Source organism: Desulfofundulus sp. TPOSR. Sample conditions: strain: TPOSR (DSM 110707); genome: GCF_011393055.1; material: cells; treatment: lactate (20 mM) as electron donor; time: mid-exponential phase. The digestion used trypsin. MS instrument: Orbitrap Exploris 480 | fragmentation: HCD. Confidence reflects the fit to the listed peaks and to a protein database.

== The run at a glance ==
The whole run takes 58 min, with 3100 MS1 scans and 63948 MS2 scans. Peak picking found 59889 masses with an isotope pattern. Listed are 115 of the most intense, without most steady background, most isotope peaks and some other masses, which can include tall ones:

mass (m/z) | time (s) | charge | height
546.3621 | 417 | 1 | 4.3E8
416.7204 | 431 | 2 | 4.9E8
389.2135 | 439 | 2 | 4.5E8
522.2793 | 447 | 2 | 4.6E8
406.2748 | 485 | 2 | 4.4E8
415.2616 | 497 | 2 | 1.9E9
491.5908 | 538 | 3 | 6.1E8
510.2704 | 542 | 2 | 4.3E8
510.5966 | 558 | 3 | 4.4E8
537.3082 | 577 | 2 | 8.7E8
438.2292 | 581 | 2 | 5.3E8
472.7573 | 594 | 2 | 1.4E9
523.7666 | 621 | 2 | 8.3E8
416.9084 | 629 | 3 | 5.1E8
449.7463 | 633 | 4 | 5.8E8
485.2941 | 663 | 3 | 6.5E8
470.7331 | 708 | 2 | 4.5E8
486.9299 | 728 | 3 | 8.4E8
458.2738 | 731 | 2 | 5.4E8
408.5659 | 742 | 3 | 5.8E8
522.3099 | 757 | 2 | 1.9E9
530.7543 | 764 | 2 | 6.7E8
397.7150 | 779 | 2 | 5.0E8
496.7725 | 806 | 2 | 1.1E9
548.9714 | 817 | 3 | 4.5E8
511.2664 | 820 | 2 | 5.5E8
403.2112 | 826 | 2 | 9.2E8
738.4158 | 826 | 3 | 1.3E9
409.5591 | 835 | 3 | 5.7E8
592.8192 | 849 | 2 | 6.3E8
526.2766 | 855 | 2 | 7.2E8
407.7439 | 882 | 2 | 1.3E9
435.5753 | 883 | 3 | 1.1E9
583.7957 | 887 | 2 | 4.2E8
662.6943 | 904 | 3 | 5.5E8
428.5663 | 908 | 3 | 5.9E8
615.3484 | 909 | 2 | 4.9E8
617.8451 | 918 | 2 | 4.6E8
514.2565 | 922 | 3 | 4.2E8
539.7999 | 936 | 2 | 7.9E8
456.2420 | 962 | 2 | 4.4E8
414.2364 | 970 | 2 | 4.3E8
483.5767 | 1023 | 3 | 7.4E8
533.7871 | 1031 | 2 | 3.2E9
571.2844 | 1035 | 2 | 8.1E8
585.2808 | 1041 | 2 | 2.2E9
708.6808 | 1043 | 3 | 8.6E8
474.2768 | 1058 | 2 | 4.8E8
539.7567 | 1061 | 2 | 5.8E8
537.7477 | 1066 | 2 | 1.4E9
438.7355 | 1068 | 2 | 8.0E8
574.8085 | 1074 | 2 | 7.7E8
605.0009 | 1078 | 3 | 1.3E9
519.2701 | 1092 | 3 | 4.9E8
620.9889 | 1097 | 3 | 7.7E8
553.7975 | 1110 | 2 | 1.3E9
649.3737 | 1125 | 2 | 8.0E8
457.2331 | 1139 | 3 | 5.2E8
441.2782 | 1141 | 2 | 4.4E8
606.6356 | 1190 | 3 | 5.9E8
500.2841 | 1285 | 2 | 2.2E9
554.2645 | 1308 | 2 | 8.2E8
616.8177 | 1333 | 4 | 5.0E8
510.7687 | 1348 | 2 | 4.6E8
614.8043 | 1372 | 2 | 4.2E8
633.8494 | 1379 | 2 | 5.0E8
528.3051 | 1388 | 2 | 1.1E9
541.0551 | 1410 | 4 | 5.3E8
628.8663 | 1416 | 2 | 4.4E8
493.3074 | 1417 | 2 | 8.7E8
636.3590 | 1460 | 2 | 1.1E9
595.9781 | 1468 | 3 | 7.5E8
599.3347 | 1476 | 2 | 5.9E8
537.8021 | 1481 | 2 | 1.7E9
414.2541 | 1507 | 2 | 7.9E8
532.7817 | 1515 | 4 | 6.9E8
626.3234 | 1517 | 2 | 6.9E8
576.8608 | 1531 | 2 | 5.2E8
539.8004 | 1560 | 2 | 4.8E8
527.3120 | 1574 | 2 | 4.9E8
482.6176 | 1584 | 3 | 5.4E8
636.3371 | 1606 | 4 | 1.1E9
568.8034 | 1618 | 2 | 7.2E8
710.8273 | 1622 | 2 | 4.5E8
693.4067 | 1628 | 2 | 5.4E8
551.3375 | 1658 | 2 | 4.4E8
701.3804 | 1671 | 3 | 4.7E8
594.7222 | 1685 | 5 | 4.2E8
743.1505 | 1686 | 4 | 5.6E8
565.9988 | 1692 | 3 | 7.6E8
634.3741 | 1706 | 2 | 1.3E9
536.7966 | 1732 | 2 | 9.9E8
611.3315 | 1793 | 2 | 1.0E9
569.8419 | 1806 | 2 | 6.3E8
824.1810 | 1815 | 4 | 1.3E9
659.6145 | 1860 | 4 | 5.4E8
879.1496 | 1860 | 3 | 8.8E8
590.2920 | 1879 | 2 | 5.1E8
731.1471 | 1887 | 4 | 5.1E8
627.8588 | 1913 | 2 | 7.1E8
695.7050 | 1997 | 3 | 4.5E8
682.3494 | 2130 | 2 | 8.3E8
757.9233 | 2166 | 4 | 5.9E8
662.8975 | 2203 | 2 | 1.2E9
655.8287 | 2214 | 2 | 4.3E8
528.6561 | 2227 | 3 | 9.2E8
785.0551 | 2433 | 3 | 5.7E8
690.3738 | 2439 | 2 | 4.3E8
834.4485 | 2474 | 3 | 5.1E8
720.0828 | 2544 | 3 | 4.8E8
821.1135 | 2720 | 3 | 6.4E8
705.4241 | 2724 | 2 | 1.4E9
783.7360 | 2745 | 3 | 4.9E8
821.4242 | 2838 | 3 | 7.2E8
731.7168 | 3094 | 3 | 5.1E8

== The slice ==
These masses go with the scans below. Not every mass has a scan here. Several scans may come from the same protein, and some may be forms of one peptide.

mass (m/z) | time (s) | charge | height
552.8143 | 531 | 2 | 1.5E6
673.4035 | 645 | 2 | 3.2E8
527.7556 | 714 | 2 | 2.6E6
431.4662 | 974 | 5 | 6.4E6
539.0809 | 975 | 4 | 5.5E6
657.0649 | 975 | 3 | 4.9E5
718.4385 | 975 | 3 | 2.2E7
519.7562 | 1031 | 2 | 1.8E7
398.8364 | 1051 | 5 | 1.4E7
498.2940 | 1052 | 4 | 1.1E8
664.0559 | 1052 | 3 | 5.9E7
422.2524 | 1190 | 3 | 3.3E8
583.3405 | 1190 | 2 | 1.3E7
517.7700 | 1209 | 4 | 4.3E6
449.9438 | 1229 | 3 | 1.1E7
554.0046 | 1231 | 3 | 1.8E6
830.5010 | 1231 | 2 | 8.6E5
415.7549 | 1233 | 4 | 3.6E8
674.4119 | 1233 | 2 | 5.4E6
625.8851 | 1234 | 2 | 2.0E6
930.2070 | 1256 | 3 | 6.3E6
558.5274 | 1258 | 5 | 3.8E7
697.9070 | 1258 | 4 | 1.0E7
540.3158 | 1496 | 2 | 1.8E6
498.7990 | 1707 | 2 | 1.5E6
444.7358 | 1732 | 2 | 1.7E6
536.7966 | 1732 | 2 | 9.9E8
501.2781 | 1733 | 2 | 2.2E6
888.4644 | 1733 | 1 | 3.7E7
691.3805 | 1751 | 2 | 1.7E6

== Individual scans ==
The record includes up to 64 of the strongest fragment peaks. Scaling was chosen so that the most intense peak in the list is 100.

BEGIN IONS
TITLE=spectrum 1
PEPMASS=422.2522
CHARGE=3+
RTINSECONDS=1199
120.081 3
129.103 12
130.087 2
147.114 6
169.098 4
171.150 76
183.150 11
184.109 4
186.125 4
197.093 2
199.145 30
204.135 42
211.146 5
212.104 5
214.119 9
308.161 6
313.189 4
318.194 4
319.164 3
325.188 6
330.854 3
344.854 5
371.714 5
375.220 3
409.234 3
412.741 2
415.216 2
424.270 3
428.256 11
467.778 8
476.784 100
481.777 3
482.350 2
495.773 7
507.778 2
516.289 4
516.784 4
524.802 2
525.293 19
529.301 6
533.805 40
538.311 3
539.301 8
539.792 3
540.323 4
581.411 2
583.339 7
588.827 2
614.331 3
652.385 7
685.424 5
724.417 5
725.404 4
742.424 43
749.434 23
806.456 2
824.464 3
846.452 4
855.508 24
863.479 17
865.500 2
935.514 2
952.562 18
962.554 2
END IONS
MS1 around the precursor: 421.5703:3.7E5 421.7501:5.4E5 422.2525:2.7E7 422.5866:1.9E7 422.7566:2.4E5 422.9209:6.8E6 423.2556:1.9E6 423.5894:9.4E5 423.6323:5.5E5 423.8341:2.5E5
Match: VVNPLGRPLDGK - 99%
Source protein: ATP synthase subunit alpha (atpA, A0A1M6HP06, Desulfofundulus thermosubterraneus)
Matched peaks: 129.103 (y1-H2O), 130.087 (y1-NH3), 147.114 (y1), 171.150 (a2), 183.150 (PL-CO internal), 184.109 (NP-CO internal), 186.125 (y2-H2O), 199.145 (b2), 204.135 (y2), 211.146 (PL internal), 212.104 (NP internal), 214.119 (VN internal), 313.189 (b3), 318.194 (y9+++), 319.164 (y3), 325.188 (NPL internal), 371.714 (y7++), 415.216 (y4-NH3), 424.270 (PLGR internal), 428.256 (y8++), 467.778 (y9-H2O++), 476.784 (y9++), 524.802 (y10-H2O++), 525.293 (y10-NH3++), 529.301 (y5), 533.805 (y10++), 583.339 (y11++), 724.417 (y7-H2O), 725.404 (y7-NH3), 742.424 (y7), 855.508 (y8), 952.562 (y9)

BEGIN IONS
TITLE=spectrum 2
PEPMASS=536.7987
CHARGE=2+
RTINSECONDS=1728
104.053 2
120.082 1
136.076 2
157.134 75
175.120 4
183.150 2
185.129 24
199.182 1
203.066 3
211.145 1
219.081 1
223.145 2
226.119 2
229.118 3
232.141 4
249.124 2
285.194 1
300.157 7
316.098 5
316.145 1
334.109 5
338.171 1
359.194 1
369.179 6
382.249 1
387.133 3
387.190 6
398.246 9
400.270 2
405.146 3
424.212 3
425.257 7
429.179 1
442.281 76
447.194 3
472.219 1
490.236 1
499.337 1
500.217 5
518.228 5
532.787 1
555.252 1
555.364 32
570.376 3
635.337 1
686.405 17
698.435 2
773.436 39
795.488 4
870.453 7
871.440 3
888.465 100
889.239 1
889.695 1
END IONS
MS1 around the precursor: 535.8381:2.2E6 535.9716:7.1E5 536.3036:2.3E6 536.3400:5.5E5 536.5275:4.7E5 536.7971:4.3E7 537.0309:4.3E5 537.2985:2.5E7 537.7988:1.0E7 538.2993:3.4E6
Match: AIDSMIPIGR - 99%
Source protein: ATP synthase subunit alpha (atpA, A0A1M6HP06, Desulfofundulus thermosubterraneus)
Matched peaks: 104.053 (Imm-M), 157.134 (a2), 175.120 (y1), 183.150 (IP-CO internal), 185.129 (b2), 203.066 (DS internal), 211.145 (IP internal), 219.081 (SM internal), 229.118 (ID internal), 232.141 (y2), 300.157 (b3), 316.098 (DSM-H2O internal), 334.109 (DSM internal), 359.194 (a4), 369.179 (b4-H2O), 387.190 (b4), 425.257 (y4-NH3), 442.281 (y4), 447.194 (IDSM internal), 490.236 (a5), 500.217 (b5-H2O), 518.228 (b5), 555.364 (y5), 686.405 (y6), 773.436 (y7), 870.453 (y8-H2O), 871.440 (y8-NH3), 888.465 (y8)

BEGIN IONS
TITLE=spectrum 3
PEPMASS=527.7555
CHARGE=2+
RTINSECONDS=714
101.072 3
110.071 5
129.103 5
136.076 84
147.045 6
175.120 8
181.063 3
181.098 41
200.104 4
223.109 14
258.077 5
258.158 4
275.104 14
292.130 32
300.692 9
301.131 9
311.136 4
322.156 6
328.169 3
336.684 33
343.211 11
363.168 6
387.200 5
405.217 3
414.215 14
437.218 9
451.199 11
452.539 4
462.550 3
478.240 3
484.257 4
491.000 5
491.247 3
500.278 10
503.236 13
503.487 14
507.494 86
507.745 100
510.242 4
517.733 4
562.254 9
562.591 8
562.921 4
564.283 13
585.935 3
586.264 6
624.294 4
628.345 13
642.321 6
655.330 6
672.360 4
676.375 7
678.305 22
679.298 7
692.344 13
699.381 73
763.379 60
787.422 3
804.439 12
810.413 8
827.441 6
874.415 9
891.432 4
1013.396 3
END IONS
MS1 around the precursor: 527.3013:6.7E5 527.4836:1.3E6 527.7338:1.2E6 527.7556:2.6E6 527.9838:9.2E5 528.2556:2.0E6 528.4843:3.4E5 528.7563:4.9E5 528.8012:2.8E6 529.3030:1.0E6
Match: YQAQIEM[+15.9949]R - 99%
Source protein: ATP synthase subunit alpha (atpA, A0A1M6HP06, Desulfofundulus thermosubterraneus)
Matched peaks: 101.072 (Imm-Q), 136.076 (Imm-Y), 175.120 (y1), 258.158 (y2-CH4SO), 275.104 (b2-NH3), 292.130 (b2), 322.156 (y2), 363.168 (b3), 387.200 (y3-CH4SO), 437.218 (y7-H2O++), 451.199 (y3), 564.283 (y4), 628.345 (y5-CH4SO), 692.344 (y5), 699.381 (y6-CH4SO), 763.379 (y6), 827.441 (y7-CH4SO), 874.415 (y7-NH3), 891.432 (y7)

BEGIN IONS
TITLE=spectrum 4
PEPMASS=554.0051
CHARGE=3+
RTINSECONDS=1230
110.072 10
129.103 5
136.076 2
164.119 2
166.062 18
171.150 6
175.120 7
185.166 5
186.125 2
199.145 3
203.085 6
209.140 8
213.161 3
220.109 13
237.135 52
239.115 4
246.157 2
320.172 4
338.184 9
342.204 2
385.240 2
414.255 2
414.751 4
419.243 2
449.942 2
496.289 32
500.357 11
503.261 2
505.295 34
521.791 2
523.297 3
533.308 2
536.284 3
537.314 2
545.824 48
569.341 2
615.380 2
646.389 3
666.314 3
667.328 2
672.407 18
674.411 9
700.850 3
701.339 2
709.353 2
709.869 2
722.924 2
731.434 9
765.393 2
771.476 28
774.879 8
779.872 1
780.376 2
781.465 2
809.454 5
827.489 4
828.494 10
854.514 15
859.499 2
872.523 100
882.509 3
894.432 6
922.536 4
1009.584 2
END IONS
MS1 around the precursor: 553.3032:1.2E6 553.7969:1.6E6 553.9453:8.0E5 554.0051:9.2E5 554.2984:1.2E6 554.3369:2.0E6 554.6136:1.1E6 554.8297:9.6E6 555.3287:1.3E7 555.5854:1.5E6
Against scan 1, this peptide measures about 395.26 Da heavier. Recurring here: that scan's b2. Moved by the same mass, divided by the ion's charge: scan 1's y7++ to 569.341 (y11++ here), y9++ to 674.411 (y13++ here), y9+++ to 449.942 (y13+++ here), y10++ to 731.434 (y14++ here).
Match: VVNPLGRPLDGKGPIK - 90%
Source protein: ATP synthase subunit alpha (atpA, A0A1M6HP06, Desulfofundulus thermosubterraneus)
Matched peaks: 129.103 (y1-H2O), 171.150 (a2), 199.145 (b2), 414.255 (y8++), 449.942 (y13+++), 569.341 (y11++), 674.411 (y13++), 722.924 (y14-NH3++), 731.434 (y14++)
Another precursor seems to contribute: VHTVGDILVR [z=2] - 175.120 (y1), 237.135 (b2), 338.184 (b3), 500.357 (y4), 615.380 (y5), 672.407 (y6), 771.476 (y7), 872.523 (y8), 1009.584 (y9)

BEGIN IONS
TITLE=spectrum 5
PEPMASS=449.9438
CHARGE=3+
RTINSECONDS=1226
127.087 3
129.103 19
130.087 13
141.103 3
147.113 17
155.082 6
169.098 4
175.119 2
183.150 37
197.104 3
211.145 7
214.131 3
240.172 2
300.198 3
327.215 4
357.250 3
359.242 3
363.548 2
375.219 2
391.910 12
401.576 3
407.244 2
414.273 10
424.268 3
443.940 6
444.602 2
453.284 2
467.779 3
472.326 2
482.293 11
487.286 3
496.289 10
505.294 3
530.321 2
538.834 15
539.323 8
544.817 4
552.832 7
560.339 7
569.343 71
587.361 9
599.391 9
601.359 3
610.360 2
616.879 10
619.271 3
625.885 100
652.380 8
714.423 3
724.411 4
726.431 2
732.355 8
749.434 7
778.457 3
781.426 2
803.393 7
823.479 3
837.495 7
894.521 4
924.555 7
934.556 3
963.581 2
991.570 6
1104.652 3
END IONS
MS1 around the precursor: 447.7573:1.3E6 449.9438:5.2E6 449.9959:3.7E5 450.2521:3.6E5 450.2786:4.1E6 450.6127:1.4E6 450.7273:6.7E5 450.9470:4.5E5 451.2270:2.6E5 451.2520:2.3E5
Match: PLGRPLDGKGPIK - 99%
Source protein: ATP synthase subunit alpha (atpA, A0A1M6HP06, Desulfofundulus thermosubterraneus)
Matched peaks: 127.087 (GP-CO internal), 129.103 (y1-H2O), 130.087 (y1-NH3), 147.113 (y1), 155.082 (GP internal), 183.150 (a2), 211.145 (b2), 214.131 (GR internal), 240.172 (a3), 300.198 (y6++), 327.215 (LGR internal), 357.250 (y3), 375.219 (b7++), 407.244 (b4-NH3), 414.273 (y4), 424.268 (b4), 443.940 (parent-H2O+++), 467.779 (b9++), 487.286 (b10-H2O++), 496.289 (b10++), 544.817 (b11++), 560.339 (y11-H2O++), 569.343 (y11++), 599.391 (y6), 601.359 (b12++), 616.879 (y12-H2O++), 625.885 (y12++), 714.423 (y7), 749.434 (b7), 924.555 (y9), 934.556 (b9), 963.581 (a10), 991.570 (b10)

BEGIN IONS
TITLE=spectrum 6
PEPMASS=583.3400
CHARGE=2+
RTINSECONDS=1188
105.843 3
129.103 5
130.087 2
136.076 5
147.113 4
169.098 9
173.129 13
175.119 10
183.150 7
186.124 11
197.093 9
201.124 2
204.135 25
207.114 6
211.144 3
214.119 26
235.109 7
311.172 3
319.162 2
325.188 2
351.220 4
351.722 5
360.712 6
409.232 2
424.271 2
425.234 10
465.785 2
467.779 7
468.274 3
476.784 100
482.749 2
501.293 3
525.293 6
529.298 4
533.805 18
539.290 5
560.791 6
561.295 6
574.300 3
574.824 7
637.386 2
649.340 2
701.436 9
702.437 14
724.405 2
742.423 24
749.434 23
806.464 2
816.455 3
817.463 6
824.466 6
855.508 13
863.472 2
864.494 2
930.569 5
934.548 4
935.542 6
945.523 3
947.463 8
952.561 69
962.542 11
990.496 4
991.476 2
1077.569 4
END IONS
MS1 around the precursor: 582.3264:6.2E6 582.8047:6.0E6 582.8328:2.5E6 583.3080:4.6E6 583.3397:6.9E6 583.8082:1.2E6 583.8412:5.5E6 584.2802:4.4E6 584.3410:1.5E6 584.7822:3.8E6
Relative to scan 1, the neutral mass is about 99.07 Da lighter. The two peak together, so the shorter may have broken off the longer in the ion source. The peaks in common include that scan's y2, y3, y5, y7, y8, y9, y9++ and y10++. Moved by the same mass: scan 1's b3 to 214.119 (b2 here).
Match: VNPLGRPLDGK - 99%
Source protein: ATP synthase subunit alpha (atpA, A0A1M6HP06, Desulfofundulus thermosubterraneus)
Matched peaks: 129.103 (y1-H2O), 130.087 (y1-NH3), 147.113 (y1), 183.150 (PL-CO internal), 186.124 (a2), 197.093 (b2-NH3), 204.135 (y2), 211.144 (PL internal), 214.119 (b2), 311.172 (b3), 319.162 (y3), 325.188 (NPL internal), 424.271 (PLGR internal), 467.779 (y9-H2O++), 468.274 (y9-NH3++), 476.784 (y9++), 525.293 (y10-NH3++), 529.298 (y5), 533.805 (y10++), 574.824 (parent-NH3++), 637.386 (b6), 724.405 (y7-H2O), 742.423 (y7), 855.508 (y8), 934.548 (y9-H2O), 935.542 (y9-NH3), 945.523 (b9-NH3), 952.561 (y9), 962.542 (b9)

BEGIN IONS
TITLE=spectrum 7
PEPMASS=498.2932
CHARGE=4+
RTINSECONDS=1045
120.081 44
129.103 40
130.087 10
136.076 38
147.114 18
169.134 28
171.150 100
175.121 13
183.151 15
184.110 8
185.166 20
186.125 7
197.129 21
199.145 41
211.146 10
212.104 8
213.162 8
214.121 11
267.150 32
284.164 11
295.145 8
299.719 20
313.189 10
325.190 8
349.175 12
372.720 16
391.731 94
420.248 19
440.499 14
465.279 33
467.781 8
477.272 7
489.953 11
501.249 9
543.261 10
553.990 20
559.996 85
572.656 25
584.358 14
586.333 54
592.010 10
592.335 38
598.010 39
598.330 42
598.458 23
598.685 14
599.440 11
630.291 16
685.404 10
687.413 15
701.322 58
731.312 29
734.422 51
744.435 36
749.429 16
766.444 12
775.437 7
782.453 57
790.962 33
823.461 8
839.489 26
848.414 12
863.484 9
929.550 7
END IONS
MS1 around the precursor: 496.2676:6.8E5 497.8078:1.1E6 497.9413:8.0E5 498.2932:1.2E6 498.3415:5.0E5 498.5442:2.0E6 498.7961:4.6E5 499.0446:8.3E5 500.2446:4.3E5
Compared with scan 4, the neutral mass is about 330.15 Da heavier. The peaks in common include scan 4's b2. Moved by the same mass, divided by the ion's charge: that scan's y11++ to 734.422 (y14++ here), y13++ to 839.489 (y16++ here), y13+++ to 559.996 (y16+++ here).
Match: VVNPLGRPLDGKGPIKSDK - 99%
Source protein: ATP synthase subunit alpha (atpA, A0A1M6HP06, Desulfofundulus thermosubterraneus)
Matched peaks: 129.103 (y1-H2O), 130.087 (y1-NH3), 147.114 (y1), 171.150 (a2), 199.145 (b2), 313.189 (b3), 325.190 (NPL internal), 349.175 (y3), 372.720 (y7++), 420.248 (y16++++), 465.279 (y9++), 477.272 (y4), 489.953 (y14+++), 559.996 (y16+++), 598.010 (y17+++), 687.413 (y6), 734.422 (y14++), 744.435 (y7), 782.453 (y15-NH3++), 790.962 (y15++), 839.489 (y16++), 929.550 (y9)

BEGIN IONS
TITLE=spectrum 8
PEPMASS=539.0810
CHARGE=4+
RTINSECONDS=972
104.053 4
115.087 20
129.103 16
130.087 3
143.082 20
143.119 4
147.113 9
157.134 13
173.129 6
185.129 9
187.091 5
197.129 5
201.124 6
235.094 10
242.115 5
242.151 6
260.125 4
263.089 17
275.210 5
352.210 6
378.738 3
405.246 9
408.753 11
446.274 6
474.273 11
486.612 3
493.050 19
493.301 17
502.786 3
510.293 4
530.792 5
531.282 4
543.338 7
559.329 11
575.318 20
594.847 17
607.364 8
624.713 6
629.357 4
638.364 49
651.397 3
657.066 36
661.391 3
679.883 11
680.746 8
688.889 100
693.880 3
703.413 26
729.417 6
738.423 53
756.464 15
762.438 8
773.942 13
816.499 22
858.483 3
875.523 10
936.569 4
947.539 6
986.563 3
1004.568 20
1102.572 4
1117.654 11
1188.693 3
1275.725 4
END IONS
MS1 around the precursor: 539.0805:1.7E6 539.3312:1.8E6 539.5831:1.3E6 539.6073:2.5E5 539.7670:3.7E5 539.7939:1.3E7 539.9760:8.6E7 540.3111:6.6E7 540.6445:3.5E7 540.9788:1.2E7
Match: IAPGVITRKPVHQPLQTGLK - 90%
Source protein: ATP synthase subunit alpha (atpA, A0A1M6HP06, Desulfofundulus thermosubterraneus)
Matched peaks: 129.103 (y1-H2O), 130.087 (y1-NH3), 147.113 (y1), 157.134 (a2), 185.129 (b2), 201.124 (y4-NH3++), 378.738 (y7++), 493.050 (y18++++), 493.301 (y18++++ M+1), 502.786 (y9-NH3++), 624.713 (y17+++), 657.066 (y18+++), 680.746 (y19+++), 756.464 (y7), 936.569 (y17++), 1004.568 (y9-NH3)

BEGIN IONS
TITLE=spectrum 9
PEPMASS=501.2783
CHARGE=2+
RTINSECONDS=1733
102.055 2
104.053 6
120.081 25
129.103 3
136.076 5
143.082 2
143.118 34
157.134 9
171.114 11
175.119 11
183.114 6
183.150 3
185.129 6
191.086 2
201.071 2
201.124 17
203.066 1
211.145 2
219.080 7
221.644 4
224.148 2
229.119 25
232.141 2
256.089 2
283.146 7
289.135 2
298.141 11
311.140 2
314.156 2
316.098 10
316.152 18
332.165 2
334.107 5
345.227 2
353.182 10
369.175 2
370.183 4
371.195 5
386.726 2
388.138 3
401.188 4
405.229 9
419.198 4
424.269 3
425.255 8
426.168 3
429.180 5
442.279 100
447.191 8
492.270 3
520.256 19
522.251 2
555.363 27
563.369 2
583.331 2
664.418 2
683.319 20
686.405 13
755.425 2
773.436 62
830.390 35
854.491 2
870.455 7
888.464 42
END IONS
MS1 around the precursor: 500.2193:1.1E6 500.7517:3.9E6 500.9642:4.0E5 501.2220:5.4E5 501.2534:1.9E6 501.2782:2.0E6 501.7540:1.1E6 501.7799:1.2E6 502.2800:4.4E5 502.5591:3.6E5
Compared with scan 2, the neutral mass is about 71.04 Da lighter. The two peak together, so the shorter may have broken off the longer in the ion source. The peaks in common include that scan's y1, y2, y4, y5, y6, y7 and y8. Shifted by that mass: that scan's b3 to 229.119 (b2 here), b4 to 316.152 (b3 here), b5 to 447.191 (b4 here).
Match: IDSMIPIGR - 99%
Source protein: ATP synthase subunit alpha (atpA, A0A1M6HP06, Desulfofundulus thermosubterraneus)
Matched peaks: 104.053 (Imm-M), 143.118 (IG-CO internal), 171.114 (IG internal), 175.119 (y1), 183.150 (IP-CO internal), 191.086 (SM-CO internal), 201.071 (SM-H2O internal), 201.124 (a2), 203.066 (DS internal), 211.145 (IP internal), 219.080 (SM internal), 221.644 (y4++), 229.119 (b2), 232.141 (y2), 298.141 (b3-H2O), 314.156 (SMI-H2O internal), 316.098 (DSM-H2O internal), 316.152 (b3), 332.165 (SMI internal), 334.107 (DSM internal), 345.227 (y3), 419.198 (a4), 424.269 (y4-H2O), 425.255 (y4-NH3), 429.180 (b4-H2O), 442.279 (y4), 447.191 (b4), 492.270 (parent-H2O++), 555.363 (y5), 686.405 (y6), 755.425 (y7-H2O), 773.436 (y7), 870.455 (y8-H2O), 888.464 (y8)

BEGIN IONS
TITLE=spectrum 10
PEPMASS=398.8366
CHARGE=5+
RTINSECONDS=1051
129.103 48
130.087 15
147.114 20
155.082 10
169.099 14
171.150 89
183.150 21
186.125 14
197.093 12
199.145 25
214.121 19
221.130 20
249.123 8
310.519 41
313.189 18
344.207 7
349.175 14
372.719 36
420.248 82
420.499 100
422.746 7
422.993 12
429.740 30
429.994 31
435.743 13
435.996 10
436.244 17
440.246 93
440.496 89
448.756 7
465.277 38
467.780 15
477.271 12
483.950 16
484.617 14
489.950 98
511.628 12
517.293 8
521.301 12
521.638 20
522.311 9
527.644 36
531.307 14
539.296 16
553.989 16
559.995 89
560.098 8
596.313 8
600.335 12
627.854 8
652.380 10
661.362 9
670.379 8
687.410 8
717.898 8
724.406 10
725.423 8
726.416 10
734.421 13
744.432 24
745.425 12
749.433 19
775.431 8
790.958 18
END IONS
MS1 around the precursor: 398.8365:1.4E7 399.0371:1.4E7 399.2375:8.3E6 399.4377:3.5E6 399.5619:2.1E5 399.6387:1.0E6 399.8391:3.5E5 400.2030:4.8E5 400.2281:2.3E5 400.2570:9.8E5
The same neutral mass as scan 7, in a different charge state and at about the same time. Recurring here: that scan's y6, y7, y7++, y9++, y14++, y14+++, y15++ and y16+++.
Match: VVNPLGRPLDGKGPIKSDK - 99%
Source protein: ATP synthase subunit alpha (atpA, A0A1M6HP06, Desulfofundulus thermosubterraneus)
Matched peaks: 129.103 (y1-H2O), 130.087 (y1-NH3), 147.114 (y1), 155.082 (GP internal), 171.150 (a2), 186.125 (GK internal), 199.145 (b2), 214.121 (VN internal), 310.519 (y9+++), 313.189 (b3), 344.207 (y6++), 349.175 (y3), 372.719 (y7++), 465.277 (y9++), 477.271 (y4), 489.950 (y14+++), 522.311 (b10-H2O++), 527.644 (y15+++), 531.307 (b10++), 559.995 (y16+++), 627.854 (y12++), 652.380 (b13++), 670.379 (y6-NH3), 687.410 (y6), 725.423 (y14-H2O++), 726.416 (y7-H2O), 734.421 (y14++), 744.432 (y7), 790.958 (y15++)

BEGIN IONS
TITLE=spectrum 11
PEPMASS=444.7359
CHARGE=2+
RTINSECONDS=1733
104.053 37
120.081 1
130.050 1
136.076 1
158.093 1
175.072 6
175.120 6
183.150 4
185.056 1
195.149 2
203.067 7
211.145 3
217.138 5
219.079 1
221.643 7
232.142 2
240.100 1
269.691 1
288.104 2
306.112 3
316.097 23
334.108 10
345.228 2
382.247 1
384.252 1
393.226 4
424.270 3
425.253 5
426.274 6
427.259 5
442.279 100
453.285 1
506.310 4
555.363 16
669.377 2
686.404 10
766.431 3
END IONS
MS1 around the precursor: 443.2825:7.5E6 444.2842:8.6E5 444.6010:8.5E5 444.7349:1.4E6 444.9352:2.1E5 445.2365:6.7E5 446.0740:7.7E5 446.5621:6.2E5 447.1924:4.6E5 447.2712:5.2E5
Compared with scan 9, the neutral mass is about 113.08 Da lighter. The two peak together, so the shorter may have broken off the longer in the ion source. Shared peaks include that scan's y1, y2, y3, y4, y4++, y5 and y6. Shifted by that mass: that scan's b3 to 203.067 (b2 here), b4 to 334.108 (b3 here).
Match: DSMIPIGR - 99%
Source protein: ATP synthase subunit alpha (atpA, A0A1M6HP06, Desulfofundulus thermosubterraneus)
Matched peaks: 104.053 (Imm-M), 158.093 (y1-NH3), 175.072 (a2), 175.120 (y1), 183.150 (IP-CO internal), 185.056 (b2-H2O), 203.067 (b2), 211.145 (IP internal), 219.079 (SM internal), 221.643 (y4++), 232.142 (y2), 306.112 (a3), 316.097 (b3-H2O), 334.108 (b3), 345.228 (y3), 424.270 (y4-H2O), 425.253 (y4-NH3), 442.279 (y4), 555.363 (y5), 669.377 (y6-NH3), 686.404 (y6)

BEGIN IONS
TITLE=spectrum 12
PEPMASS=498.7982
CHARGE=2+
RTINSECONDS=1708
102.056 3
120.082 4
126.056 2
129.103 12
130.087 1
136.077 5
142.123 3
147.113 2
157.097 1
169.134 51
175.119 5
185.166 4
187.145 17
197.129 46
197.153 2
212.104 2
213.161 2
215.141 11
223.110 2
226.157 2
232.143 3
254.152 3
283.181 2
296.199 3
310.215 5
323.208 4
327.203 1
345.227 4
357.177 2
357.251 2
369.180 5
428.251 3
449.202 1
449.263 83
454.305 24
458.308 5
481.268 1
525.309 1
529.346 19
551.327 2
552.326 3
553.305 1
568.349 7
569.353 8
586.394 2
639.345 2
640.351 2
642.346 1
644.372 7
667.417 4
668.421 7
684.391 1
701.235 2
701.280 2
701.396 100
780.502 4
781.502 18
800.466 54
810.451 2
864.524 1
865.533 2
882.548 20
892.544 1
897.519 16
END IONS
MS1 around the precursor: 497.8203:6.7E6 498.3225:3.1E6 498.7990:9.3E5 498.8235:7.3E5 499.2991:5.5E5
Match: VPVGDALIGR - 99%
Source protein: ATP synthase subunit alpha (atpA, A0A1M6HP06, Desulfofundulus thermosubterraneus)
Matched peaks: 129.103 (VG-CO internal), 157.097 (VG internal), 169.134 (a2), 175.119 (y1), 197.129 (b2), 232.143 (y2), 254.152 (PVG internal), 296.199 (b3), 345.227 (y3), 357.177 (GDAL internal), 369.180 (PVGD internal), 449.263 (y9++), 458.308 (y4), 529.346 (y5), 644.372 (y6), 701.396 (y7), 800.466 (y8), 897.519 (y9)

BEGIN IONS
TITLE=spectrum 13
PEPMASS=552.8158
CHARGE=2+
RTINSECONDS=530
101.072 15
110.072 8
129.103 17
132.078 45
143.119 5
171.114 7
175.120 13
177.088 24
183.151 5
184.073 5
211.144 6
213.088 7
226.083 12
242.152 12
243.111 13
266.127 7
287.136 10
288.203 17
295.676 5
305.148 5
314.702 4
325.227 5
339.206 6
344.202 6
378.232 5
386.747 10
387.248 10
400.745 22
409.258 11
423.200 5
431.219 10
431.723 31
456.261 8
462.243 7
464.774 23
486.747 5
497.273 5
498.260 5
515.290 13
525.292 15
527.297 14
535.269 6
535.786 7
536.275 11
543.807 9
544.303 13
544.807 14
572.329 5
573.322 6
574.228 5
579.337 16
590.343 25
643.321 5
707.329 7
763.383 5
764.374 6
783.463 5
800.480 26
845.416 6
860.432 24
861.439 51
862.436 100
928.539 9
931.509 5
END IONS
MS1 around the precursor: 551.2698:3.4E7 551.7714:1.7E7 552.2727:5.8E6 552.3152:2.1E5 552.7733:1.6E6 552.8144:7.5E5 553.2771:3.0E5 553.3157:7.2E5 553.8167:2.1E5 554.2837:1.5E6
Match: KPVHQPLQTG - 95%
Source protein: ATP synthase subunit alpha (atpA, A0A1M6HP06, Desulfofundulus thermosubterraneus)
Matched peaks: 101.072 (Imm-Q), 110.072 (Imm-H), 177.088 (y2), 183.151 (PL-CO internal), 211.144 (PL internal), 242.152 (LQ internal), 266.127 (HQ internal), 287.136 (y3-H2O), 295.676 (b5++), 305.148 (y3), 325.227 (b3), 339.206 (QPL internal), 344.202 (b6++), 400.745 (b7++), 431.723 (y8-NH3++), 456.261 (b8-NH3++), 464.774 (b8++), 497.273 (y5-H2O), 498.260 (y5-NH3), 515.290 (y5), 543.807 (parent-H2O++), 544.303 (parent-NH3++), 544.807 (parent-NH3++ M+1), 572.329 (b5-H2O), 573.322 (b5-NH3), 590.343 (b5), 763.383 (y7-NH3), 783.463 (b7-NH3), 800.480 (b7), 862.436 (y8-NH3), 928.539 (b8)

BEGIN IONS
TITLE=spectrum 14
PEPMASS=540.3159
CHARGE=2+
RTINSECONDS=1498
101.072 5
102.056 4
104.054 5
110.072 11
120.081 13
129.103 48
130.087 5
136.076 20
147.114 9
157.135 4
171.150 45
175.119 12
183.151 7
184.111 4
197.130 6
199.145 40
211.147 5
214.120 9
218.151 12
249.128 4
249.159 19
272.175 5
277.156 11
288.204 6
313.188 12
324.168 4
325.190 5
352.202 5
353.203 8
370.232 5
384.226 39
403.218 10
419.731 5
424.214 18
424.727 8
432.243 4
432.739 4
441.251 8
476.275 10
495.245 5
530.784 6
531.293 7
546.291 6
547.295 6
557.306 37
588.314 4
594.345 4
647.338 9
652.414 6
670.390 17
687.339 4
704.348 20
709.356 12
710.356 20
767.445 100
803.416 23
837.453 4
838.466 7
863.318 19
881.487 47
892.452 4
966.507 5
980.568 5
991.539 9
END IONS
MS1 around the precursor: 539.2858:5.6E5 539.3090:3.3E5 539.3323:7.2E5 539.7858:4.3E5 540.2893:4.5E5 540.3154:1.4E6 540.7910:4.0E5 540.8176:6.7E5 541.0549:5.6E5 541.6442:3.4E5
Against scan 1, the neutral mass is about 185.12 Da lighter. Recurring here: that scan's b2 and b3. Shifted by that mass, divided by the ion's charge: scan 1's y7 to 557.306 (y5 here), y8 to 670.390 (y6 here), y9 to 767.445 (y7 here), y9++ to 384.226 (y7++ here), y10++ to 441.251 (y8++ here).
Match: VVNPLGRPLD - 99%
Source protein: ATP synthase subunit alpha (atpA, A0A1M6HP06, Desulfofundulus thermosubterraneus)
Matched peaks: 171.150 (a2), 199.145 (b2), 214.120 (VN internal), 313.188 (b3), 325.190 (NPL internal), 384.226 (y7++), 432.243 (y8-H2O++), 441.251 (y8++), 557.306 (y5), 670.390 (y6), 767.445 (y7), 881.487 (y8)

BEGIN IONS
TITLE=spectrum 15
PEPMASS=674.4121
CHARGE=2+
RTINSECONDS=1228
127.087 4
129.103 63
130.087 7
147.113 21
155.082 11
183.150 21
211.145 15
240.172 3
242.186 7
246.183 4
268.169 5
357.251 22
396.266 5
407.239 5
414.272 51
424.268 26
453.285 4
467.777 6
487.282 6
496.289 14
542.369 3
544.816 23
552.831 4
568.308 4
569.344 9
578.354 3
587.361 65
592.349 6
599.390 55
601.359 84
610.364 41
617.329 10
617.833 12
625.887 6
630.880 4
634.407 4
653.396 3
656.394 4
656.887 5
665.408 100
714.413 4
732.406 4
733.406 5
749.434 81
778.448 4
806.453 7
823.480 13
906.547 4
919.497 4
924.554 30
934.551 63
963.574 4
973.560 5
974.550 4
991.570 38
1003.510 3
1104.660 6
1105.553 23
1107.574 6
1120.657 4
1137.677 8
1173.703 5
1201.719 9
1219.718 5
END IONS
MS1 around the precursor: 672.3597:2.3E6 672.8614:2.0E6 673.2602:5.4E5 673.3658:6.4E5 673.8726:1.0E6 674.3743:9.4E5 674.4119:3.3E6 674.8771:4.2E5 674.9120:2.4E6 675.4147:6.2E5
Same neutral mass as scan 5, in a different charge state and at about the same time. Shared peaks include scan 5's y1, y3, y4, y6, y7, y9, y11++ and y12++.
Match: PLGRPLDGKGPIK - 99%
Source protein: ATP synthase subunit alpha (atpA, A0A1M6HP06, Desulfofundulus thermosubterraneus)
Matched peaks: 127.087 (GP-CO internal), 129.103 (y1-H2O), 130.087 (y1-NH3), 147.113 (y1), 155.082 (GP internal), 183.150 (a2), 211.145 (b2), 240.172 (a3), 242.186 (y2-H2O), 268.169 (b3), 357.251 (y3), 407.239 (b4-NH3), 414.272 (y4), 424.268 (b4), 467.777 (b9++), 487.282 (b10-H2O++), 496.289 (b10++), 542.369 (y5), 544.816 (b11++), 568.308 (PLDGKG internal), 569.344 (y11++), 592.349 (b12-H2O++), 599.390 (y6), 601.359 (b12++), 625.887 (y12++), 634.407 (b6), 665.408 (parent-H2O++), 714.413 (y7), 732.406 (b7-NH3), 749.434 (b7), 806.453 (b8), 906.547 (y9-H2O), 924.554 (y9), 934.551 (b9), 963.574 (a10), 973.560 (b10-H2O), 974.550 (b10-NH3), 991.570 (b10), 1120.657 (y11-NH3), 1137.677 (y11), 1201.719 (b12)

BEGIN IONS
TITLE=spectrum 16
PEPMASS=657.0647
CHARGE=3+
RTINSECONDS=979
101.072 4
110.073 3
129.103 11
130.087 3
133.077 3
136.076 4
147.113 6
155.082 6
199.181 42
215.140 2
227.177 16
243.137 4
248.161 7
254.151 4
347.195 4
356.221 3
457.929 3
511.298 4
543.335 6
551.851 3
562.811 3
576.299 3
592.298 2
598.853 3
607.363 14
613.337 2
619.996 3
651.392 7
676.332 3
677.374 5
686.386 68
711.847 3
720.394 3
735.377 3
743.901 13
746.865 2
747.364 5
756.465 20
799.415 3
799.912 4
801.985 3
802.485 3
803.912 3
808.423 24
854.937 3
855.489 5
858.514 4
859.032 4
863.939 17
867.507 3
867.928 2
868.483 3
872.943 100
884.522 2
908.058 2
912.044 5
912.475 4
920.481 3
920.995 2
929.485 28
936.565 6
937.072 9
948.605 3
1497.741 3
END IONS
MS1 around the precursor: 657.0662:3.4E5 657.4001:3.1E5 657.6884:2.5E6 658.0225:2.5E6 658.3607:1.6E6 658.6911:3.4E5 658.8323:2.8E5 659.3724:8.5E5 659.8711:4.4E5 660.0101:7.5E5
Compared with scan 8, the neutral mass is about 184.12 Da lighter. The two peak together, so the shorter may have broken off the longer in the ion source. Recurring here: scan 8's y1, y7 and y17++.
Match: PGVITRKPVHQPLQTGLK - 99%
Source protein: ATP synthase subunit alpha (atpA, A0A1M6HP06, Desulfofundulus thermosubterraneus)
Matched peaks: 101.072 (Imm-Q), 110.073 (Imm-H), 129.103 (y1-H2O), 130.087 (y1-NH3), 147.113 (y1), 155.082 (b2), 254.151 (b3), 511.298 (y9++), 543.335 (b10++), 598.853 (b11-NH3++), 607.363 (b11++), 651.392 (parent-NH3+++), 756.465 (y7), 801.985 (y14++), 802.485 (y14++ M+1), 855.489 (b16++), 858.514 (y15++), 867.507 (y8-NH3), 884.522 (y8), 908.058 (y16++), 912.044 (b17++), 936.565 (y17++), 937.072 (y17++ M+1), 948.605 (b9)

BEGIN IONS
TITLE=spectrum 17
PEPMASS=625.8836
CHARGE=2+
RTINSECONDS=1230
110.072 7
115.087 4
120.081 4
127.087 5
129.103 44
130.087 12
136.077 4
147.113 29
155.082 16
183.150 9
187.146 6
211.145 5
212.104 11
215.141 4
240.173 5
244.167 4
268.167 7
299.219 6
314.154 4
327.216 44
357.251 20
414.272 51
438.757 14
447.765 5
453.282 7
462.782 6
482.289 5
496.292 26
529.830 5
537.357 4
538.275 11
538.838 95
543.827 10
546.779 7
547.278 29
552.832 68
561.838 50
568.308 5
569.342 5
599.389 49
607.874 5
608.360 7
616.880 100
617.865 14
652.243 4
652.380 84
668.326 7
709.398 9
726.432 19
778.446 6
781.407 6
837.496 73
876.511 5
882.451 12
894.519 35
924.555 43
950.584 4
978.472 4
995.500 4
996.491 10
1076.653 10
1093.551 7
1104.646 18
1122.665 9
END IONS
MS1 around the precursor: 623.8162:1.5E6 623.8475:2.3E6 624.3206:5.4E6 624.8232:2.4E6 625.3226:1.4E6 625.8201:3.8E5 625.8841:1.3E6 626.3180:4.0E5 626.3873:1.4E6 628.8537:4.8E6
Against scan 5, the neutral mass is about 97.06 Da lighter. The peaks in common include that scan's y1, y3, y4, y6, y9 and y11++. Shifted by that mass, divided by the ion's charge: that scan's b4 to 327.216 (b3 here), b7 to 652.380 (b6 here), b9 to 837.496 (b8 here), b10 to 894.519 (b9 here), b10++ to 447.765 (b9++ here).
Match: LGRPLDGKGPIK - 99%
Source protein: ATP synthase subunit alpha (atpA, A0A1M6HP06, Desulfofundulus thermosubterraneus)
Matched peaks: 127.087 (GP-CO internal), 129.103 (y1-H2O), 130.087 (y1-NH3), 147.113 (y1), 155.082 (GP internal), 183.150 (PL-CO internal), 211.145 (PL internal), 268.167 (GPI internal), 299.219 (a3), 327.216 (b3), 357.251 (y3), 414.272 (y4), 438.757 (b9-H2O++), 447.765 (b9++), 462.782 (y9++), 496.292 (b10++), 537.357 (b5), 543.827 (b11-H2O++), 552.832 (b11++), 568.308 (PLDGKG internal), 569.342 (y11++), 599.389 (y6), 616.880 (parent-H2O++), 652.380 (b6), 709.398 (b7), 837.496 (b8), 876.511 (b9-H2O), 894.519 (b9), 924.555 (y9), 1104.646 (b11)

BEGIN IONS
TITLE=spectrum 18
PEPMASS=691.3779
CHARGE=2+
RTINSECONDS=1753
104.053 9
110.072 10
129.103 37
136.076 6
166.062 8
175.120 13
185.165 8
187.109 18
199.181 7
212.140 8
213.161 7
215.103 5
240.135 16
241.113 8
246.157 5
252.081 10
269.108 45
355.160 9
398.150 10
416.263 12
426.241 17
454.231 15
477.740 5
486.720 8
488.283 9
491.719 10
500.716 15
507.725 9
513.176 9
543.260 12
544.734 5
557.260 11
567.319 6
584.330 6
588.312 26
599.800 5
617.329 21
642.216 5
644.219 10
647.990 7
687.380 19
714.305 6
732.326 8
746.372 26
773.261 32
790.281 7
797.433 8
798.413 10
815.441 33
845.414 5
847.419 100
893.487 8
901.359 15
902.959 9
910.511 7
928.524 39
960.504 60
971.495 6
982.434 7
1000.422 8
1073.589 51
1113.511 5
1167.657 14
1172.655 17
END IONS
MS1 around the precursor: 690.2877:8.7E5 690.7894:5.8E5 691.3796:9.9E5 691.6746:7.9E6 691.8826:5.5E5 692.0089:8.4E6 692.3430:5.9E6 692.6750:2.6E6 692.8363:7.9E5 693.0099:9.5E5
Match: DVGT[-18.0106]VIQVGDGIAR - 85%
Source protein: ATP synthase subunit alpha (atpA, A0A1M6HP06, Desulfofundulus thermosubterraneus)
Matched peaks: 175.120 (y1), 187.109 (a2), 215.103 (b2), 240.135 (VGT[-18.0106] internal), 246.157 (y2), 355.160 (b4), 416.263 (y4), 454.231 (b5), 567.319 (b6), 584.330 (y12++), 588.312 (y6), 687.380 (y7), 797.433 (y8-H2O), 798.413 (y8-NH3), 815.441 (y8), 910.511 (y9-H2O), 928.524 (y9), 1167.657 (y12)

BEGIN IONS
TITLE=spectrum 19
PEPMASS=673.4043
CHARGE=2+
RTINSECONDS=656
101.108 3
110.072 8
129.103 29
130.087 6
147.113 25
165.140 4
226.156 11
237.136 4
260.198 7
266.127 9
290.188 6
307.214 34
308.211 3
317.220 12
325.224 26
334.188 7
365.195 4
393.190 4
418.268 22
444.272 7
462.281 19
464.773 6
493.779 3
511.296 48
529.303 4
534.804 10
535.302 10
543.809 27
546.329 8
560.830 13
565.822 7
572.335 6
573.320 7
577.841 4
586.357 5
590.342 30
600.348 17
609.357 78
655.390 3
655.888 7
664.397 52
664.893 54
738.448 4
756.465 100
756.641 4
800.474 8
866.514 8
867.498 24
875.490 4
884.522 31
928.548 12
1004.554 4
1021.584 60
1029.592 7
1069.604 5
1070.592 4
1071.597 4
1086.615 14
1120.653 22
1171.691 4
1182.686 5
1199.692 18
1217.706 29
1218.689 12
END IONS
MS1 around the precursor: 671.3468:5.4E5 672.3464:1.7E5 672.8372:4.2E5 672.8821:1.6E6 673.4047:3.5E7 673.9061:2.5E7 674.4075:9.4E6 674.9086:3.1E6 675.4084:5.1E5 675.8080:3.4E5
Relative to scan 13, the neutral mass is about 241.18 Da heavier. The peaks in common include scan 13's b3, b5, b7, b8 and b8++. Shifted by that mass: scan 13's y2 to 418.268 (y4 here), y3 to 546.329 (y5 here), y5 to 756.465 (y7 here).
Match: KPVHQPLQTGLK - 99%
Source protein: ATP synthase subunit alpha (atpA, A0A1M6HP06, Desulfofundulus thermosubterraneus)
Matched peaks: 101.108 (a1), 110.072 (Imm-H), 129.103 (y1-H2O), 130.087 (y1-NH3), 147.113 (y1), 226.156 (b2), 237.136 (VH internal), 260.198 (y2), 266.127 (HQ internal), 307.214 (b3-H2O), 317.220 (y3), 325.224 (b3), 334.188 (PVH internal), 365.195 (VHQ internal), 418.268 (y4), 444.272 (b4-H2O), 462.281 (b4), 464.773 (b8++), 511.296 (y9++), 529.303 (y5-NH3), 534.804 (b10-H2O++), 535.302 (b10-NH3++), 543.809 (b10++), 546.329 (y5), 560.830 (y10++), 572.335 (b5-H2O), 573.320 (b5-NH3), 590.342 (b5), 600.348 (b11++), 609.357 (y11++), 664.397 (parent-H2O++), 664.893 (parent-NH3++), 738.448 (y7-H2O), 756.465 (y7), 800.474 (b7), 866.514 (y8-H2O), 867.498 (y8-NH3), 884.522 (y8), 928.548 (b8), 1004.554 (y9-NH3), 1021.584 (y9), 1029.592 (b9), 1086.615 (b10), 1120.653 (y10), 1199.692 (b11), 1217.706 (y11)

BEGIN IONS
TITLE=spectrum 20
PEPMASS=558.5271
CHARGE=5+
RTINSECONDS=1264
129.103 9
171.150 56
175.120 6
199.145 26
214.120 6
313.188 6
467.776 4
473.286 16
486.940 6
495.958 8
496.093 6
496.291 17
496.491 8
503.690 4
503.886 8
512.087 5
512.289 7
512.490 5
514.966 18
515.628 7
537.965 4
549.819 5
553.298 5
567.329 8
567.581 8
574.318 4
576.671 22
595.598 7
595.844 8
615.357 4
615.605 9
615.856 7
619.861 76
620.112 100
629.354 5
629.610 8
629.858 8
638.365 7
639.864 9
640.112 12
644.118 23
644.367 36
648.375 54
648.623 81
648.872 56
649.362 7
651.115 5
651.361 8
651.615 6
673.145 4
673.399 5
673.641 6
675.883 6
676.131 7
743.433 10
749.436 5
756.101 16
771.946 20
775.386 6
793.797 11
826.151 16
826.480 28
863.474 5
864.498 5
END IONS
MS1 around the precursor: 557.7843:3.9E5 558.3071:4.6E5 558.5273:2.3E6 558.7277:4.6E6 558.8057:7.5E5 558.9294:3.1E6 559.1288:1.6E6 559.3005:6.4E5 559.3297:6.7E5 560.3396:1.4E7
Relative to scan 10, the neutral mass is about 798.45 Da heavier. The peaks in common include scan 10's b2 and b3. Shifted by that mass, divided by the ion's charge: that scan's y6++ to 743.433 (y12++ here), y7++ to 771.946 (y13++ here), y9++ to 864.498 (y15++ here), y9+++ to 576.671 (y15+++ here), y14+++ to 756.101 (y20+++ here).
Match: VVNPLGRPLDGKGPIKSDKFRPIER - 90%
Source protein: ATP synthase subunit alpha (atpA, A0A1M6HP06, Desulfofundulus thermosubterraneus)
Matched peaks: 171.150 (a2), 175.120 (y1), 199.145 (b2), 313.188 (b3), 473.286 (y7++), 495.958 (y12+++), 496.093 (y22^5), 496.291 (y4-H2O), 514.966 (y13+++), 574.318 (y9++), 576.671 (y15+++), 615.357 (b18+++), 629.354 (y10-H2O++), 629.858 (y10-NH3++), 638.365 (y10++), 743.433 (y12++), 756.101 (y20+++), 771.946 (y13++), 793.797 (y21+++), 826.151 (y22+++), 826.480 (y22+++ M+1), 864.498 (y15++)

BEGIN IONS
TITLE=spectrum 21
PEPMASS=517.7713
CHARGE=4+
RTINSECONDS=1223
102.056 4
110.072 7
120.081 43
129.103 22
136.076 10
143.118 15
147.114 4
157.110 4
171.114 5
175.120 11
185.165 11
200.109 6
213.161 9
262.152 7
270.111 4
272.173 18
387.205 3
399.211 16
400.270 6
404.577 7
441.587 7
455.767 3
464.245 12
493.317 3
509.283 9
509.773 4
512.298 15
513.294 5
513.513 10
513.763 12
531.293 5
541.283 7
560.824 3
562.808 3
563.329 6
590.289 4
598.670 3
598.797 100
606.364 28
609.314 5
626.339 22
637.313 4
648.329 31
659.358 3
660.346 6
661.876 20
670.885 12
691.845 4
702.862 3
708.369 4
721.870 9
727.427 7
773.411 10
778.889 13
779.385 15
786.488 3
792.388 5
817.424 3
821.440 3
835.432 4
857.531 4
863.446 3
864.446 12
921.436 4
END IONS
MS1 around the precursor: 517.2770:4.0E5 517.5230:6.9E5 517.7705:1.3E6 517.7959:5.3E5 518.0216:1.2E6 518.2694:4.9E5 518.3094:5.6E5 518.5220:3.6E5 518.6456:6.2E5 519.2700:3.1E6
Match: RPPGREAYPGDVFNLHSR - 99%
Source protein: ATP synthase subunit alpha (atpA, A0A1M6HP06, Desulfofundulus thermosubterraneus)
Matched peaks: 102.056 (Imm-E), 110.072 (Imm-H), 120.081 (Imm-F), 136.076 (Imm-Y), 157.110 (y1-H2O), 175.120 (y1), 200.109 (y3++), 262.152 (y2), 270.111 (PGD internal), 387.205 (y6++), 399.211 (y3), 464.245 (b8++), 512.298 (y4), 513.513 (parent-NH3++++), 513.763 (y9-H2O++), 541.283 (b10++), 590.289 (b11-NH3++), 598.797 (b11++), 609.314 (y5-NH3), 626.339 (y5), 648.329 (b12++), 721.870 (b13++), 773.411 (y6), 778.889 (b14++), 779.385 (b14++ M+1), 835.432 (b15++)

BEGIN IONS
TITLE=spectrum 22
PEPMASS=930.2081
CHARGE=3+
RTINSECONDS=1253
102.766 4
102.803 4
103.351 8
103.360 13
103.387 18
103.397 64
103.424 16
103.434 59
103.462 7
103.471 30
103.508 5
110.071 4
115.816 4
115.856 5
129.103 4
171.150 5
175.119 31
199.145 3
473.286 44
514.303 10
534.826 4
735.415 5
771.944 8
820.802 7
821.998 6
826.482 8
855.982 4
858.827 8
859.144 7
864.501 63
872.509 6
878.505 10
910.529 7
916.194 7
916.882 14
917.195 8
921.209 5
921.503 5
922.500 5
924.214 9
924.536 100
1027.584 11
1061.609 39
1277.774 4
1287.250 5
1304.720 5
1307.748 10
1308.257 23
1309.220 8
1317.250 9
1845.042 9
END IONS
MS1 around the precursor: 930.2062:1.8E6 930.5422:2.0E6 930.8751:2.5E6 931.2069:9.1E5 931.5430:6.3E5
Same neutral mass as scan 20, in a different charge state and at about the same time. The peaks in common include scan 20's b2, y1, y7++, y13++ and y15++.
Match: VVNPLGRPLDGKGPIKSDKFRPIER - 90%
Source protein: ATP synthase subunit alpha (atpA, A0A1M6HP06, Desulfofundulus thermosubterraneus)
Matched peaks: 171.150 (a2), 175.119 (y1), 199.145 (b2), 473.286 (y7++), 514.303 (y4), 771.944 (y13++), 855.982 (y15-NH3++), 864.501 (y15++), 924.536 (parent-NH3+++), 1061.609 (b10), 1307.748 (b24++), 1308.257 (b24++ M+1)

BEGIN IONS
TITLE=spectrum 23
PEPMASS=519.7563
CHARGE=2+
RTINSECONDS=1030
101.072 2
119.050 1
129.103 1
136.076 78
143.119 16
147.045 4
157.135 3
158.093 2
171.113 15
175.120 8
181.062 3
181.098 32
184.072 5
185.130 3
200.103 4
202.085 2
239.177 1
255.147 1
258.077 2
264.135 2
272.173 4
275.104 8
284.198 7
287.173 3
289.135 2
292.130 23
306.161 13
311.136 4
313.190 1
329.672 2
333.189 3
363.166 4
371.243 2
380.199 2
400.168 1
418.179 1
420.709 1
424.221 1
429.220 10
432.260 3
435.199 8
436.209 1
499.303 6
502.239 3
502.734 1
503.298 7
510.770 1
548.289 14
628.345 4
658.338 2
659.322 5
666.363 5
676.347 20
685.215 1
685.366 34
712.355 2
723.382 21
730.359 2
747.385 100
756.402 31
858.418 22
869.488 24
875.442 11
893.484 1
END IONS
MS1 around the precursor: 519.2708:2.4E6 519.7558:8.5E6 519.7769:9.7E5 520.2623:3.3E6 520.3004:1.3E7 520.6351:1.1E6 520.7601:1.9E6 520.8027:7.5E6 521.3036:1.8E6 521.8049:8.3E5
Compared with scan 3, this peptide measures about 16.00 Da lighter. Shared peaks include that scan's b2, b3 and y1. Shifted by that mass: scan 3's y2 to 306.161, y3 to 435.199, y4 to 548.289, y5 to 676.347, y6 to 747.385.
Match: YQAQIEMR - 99%
Source protein: ATP synthase subunit alpha (atpA, A0A1M6HP06, Desulfofundulus thermosubterraneus)
Matched peaks: 101.072 (Imm-Q), 136.076 (Imm-Y), 158.093 (y1-NH3), 175.120 (y1), 200.103 (QA internal), 264.135 (a2), 275.104 (b2-NH3), 289.135 (y2-NH3), 292.130 (b2), 306.161 (y2), 313.190 (AQI internal), 329.672 (y5-H2O++), 363.166 (b3), 418.179 (y3-NH3), 429.220 (y7-H2O++), 435.199 (y3), 502.239 (QIEM internal), 548.289 (y4), 658.338 (y5-H2O), 659.322 (y5-NH3), 676.347 (y5), 730.359 (y6-NH3), 747.385 (y6), 858.418 (y7-NH3), 875.442 (y7)

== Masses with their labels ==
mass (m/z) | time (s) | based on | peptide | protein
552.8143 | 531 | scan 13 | KPVHQPLQTG | atpA
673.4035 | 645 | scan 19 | KPVHQPLQTGLK | atpA
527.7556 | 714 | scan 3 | YQAQIEM[+15.9949]R | atpA
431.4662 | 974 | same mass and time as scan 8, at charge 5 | IAPGVITRKPVHQPLQTGLK | atpA
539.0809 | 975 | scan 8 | IAPGVITRKPVHQPLQTGLK | atpA
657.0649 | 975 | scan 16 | PGVITRKPVHQPLQTGLK | atpA
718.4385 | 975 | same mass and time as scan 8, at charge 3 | IAPGVITRKPVHQPLQTGLK | atpA
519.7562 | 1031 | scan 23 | YQAQIEMR | atpA
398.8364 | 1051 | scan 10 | VVNPLGRPLDGKGPIKSDK | atpA
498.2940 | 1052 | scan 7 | VVNPLGRPLDGKGPIKSDK | atpA
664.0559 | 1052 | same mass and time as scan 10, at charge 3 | VVNPLGRPLDGKGPIKSDK | atpA
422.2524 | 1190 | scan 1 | VVNPLGRPLDGK | atpA
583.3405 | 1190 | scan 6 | VNPLGRPLDGK | atpA
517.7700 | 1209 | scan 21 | RPPGREAYPGDVFNLHSR | atpA
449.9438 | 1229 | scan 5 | PLGRPLDGKGPIK | atpA
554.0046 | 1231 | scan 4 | VVNPLGRPLDGKGPIK | atpA
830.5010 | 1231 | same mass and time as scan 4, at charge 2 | VVNPLGRPLDGKGPIK | atpA
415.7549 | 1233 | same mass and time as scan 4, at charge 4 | VVNPLGRPLDGKGPIK | atpA
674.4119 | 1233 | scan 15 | PLGRPLDGKGPIK | atpA
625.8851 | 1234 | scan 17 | LGRPLDGKGPIK | atpA
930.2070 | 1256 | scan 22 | VVNPLGRPLDGKGPIKSDKFRPIER | atpA
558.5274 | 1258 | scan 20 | VVNPLGRPLDGKGPIKSDKFRPIER | atpA
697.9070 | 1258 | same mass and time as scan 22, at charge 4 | VVNPLGRPLDGKGPIKSDKFRPIER | atpA
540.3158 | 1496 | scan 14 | VVNPLGRPLD | atpA
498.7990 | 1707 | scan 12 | VPVGDALIGR | atpA
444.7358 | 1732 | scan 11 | DSMIPIGR | atpA
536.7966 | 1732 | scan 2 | AIDSMIPIGR | atpA
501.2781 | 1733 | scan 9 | IDSMIPIGR | atpA
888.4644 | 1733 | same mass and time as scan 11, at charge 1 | DSMIPIGR | atpA
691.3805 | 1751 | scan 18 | DVGT[-18.0106]VIQVGDGIAR | atpA

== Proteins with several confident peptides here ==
- Scans 1, 2, 3, 4, 5, 6, 7, 8, 9, 10, 11, 12, 13, 14, 15, 16, 17, 18, 19, 20, 21, 22 and 23: 19 peptides of ATP synthase subunit alpha (atpA, A0A1M6HP06, Desulfofundulus thermosubterraneus). These scans cover residues 17-38, 101-165 and 283-300 of its 509 residues.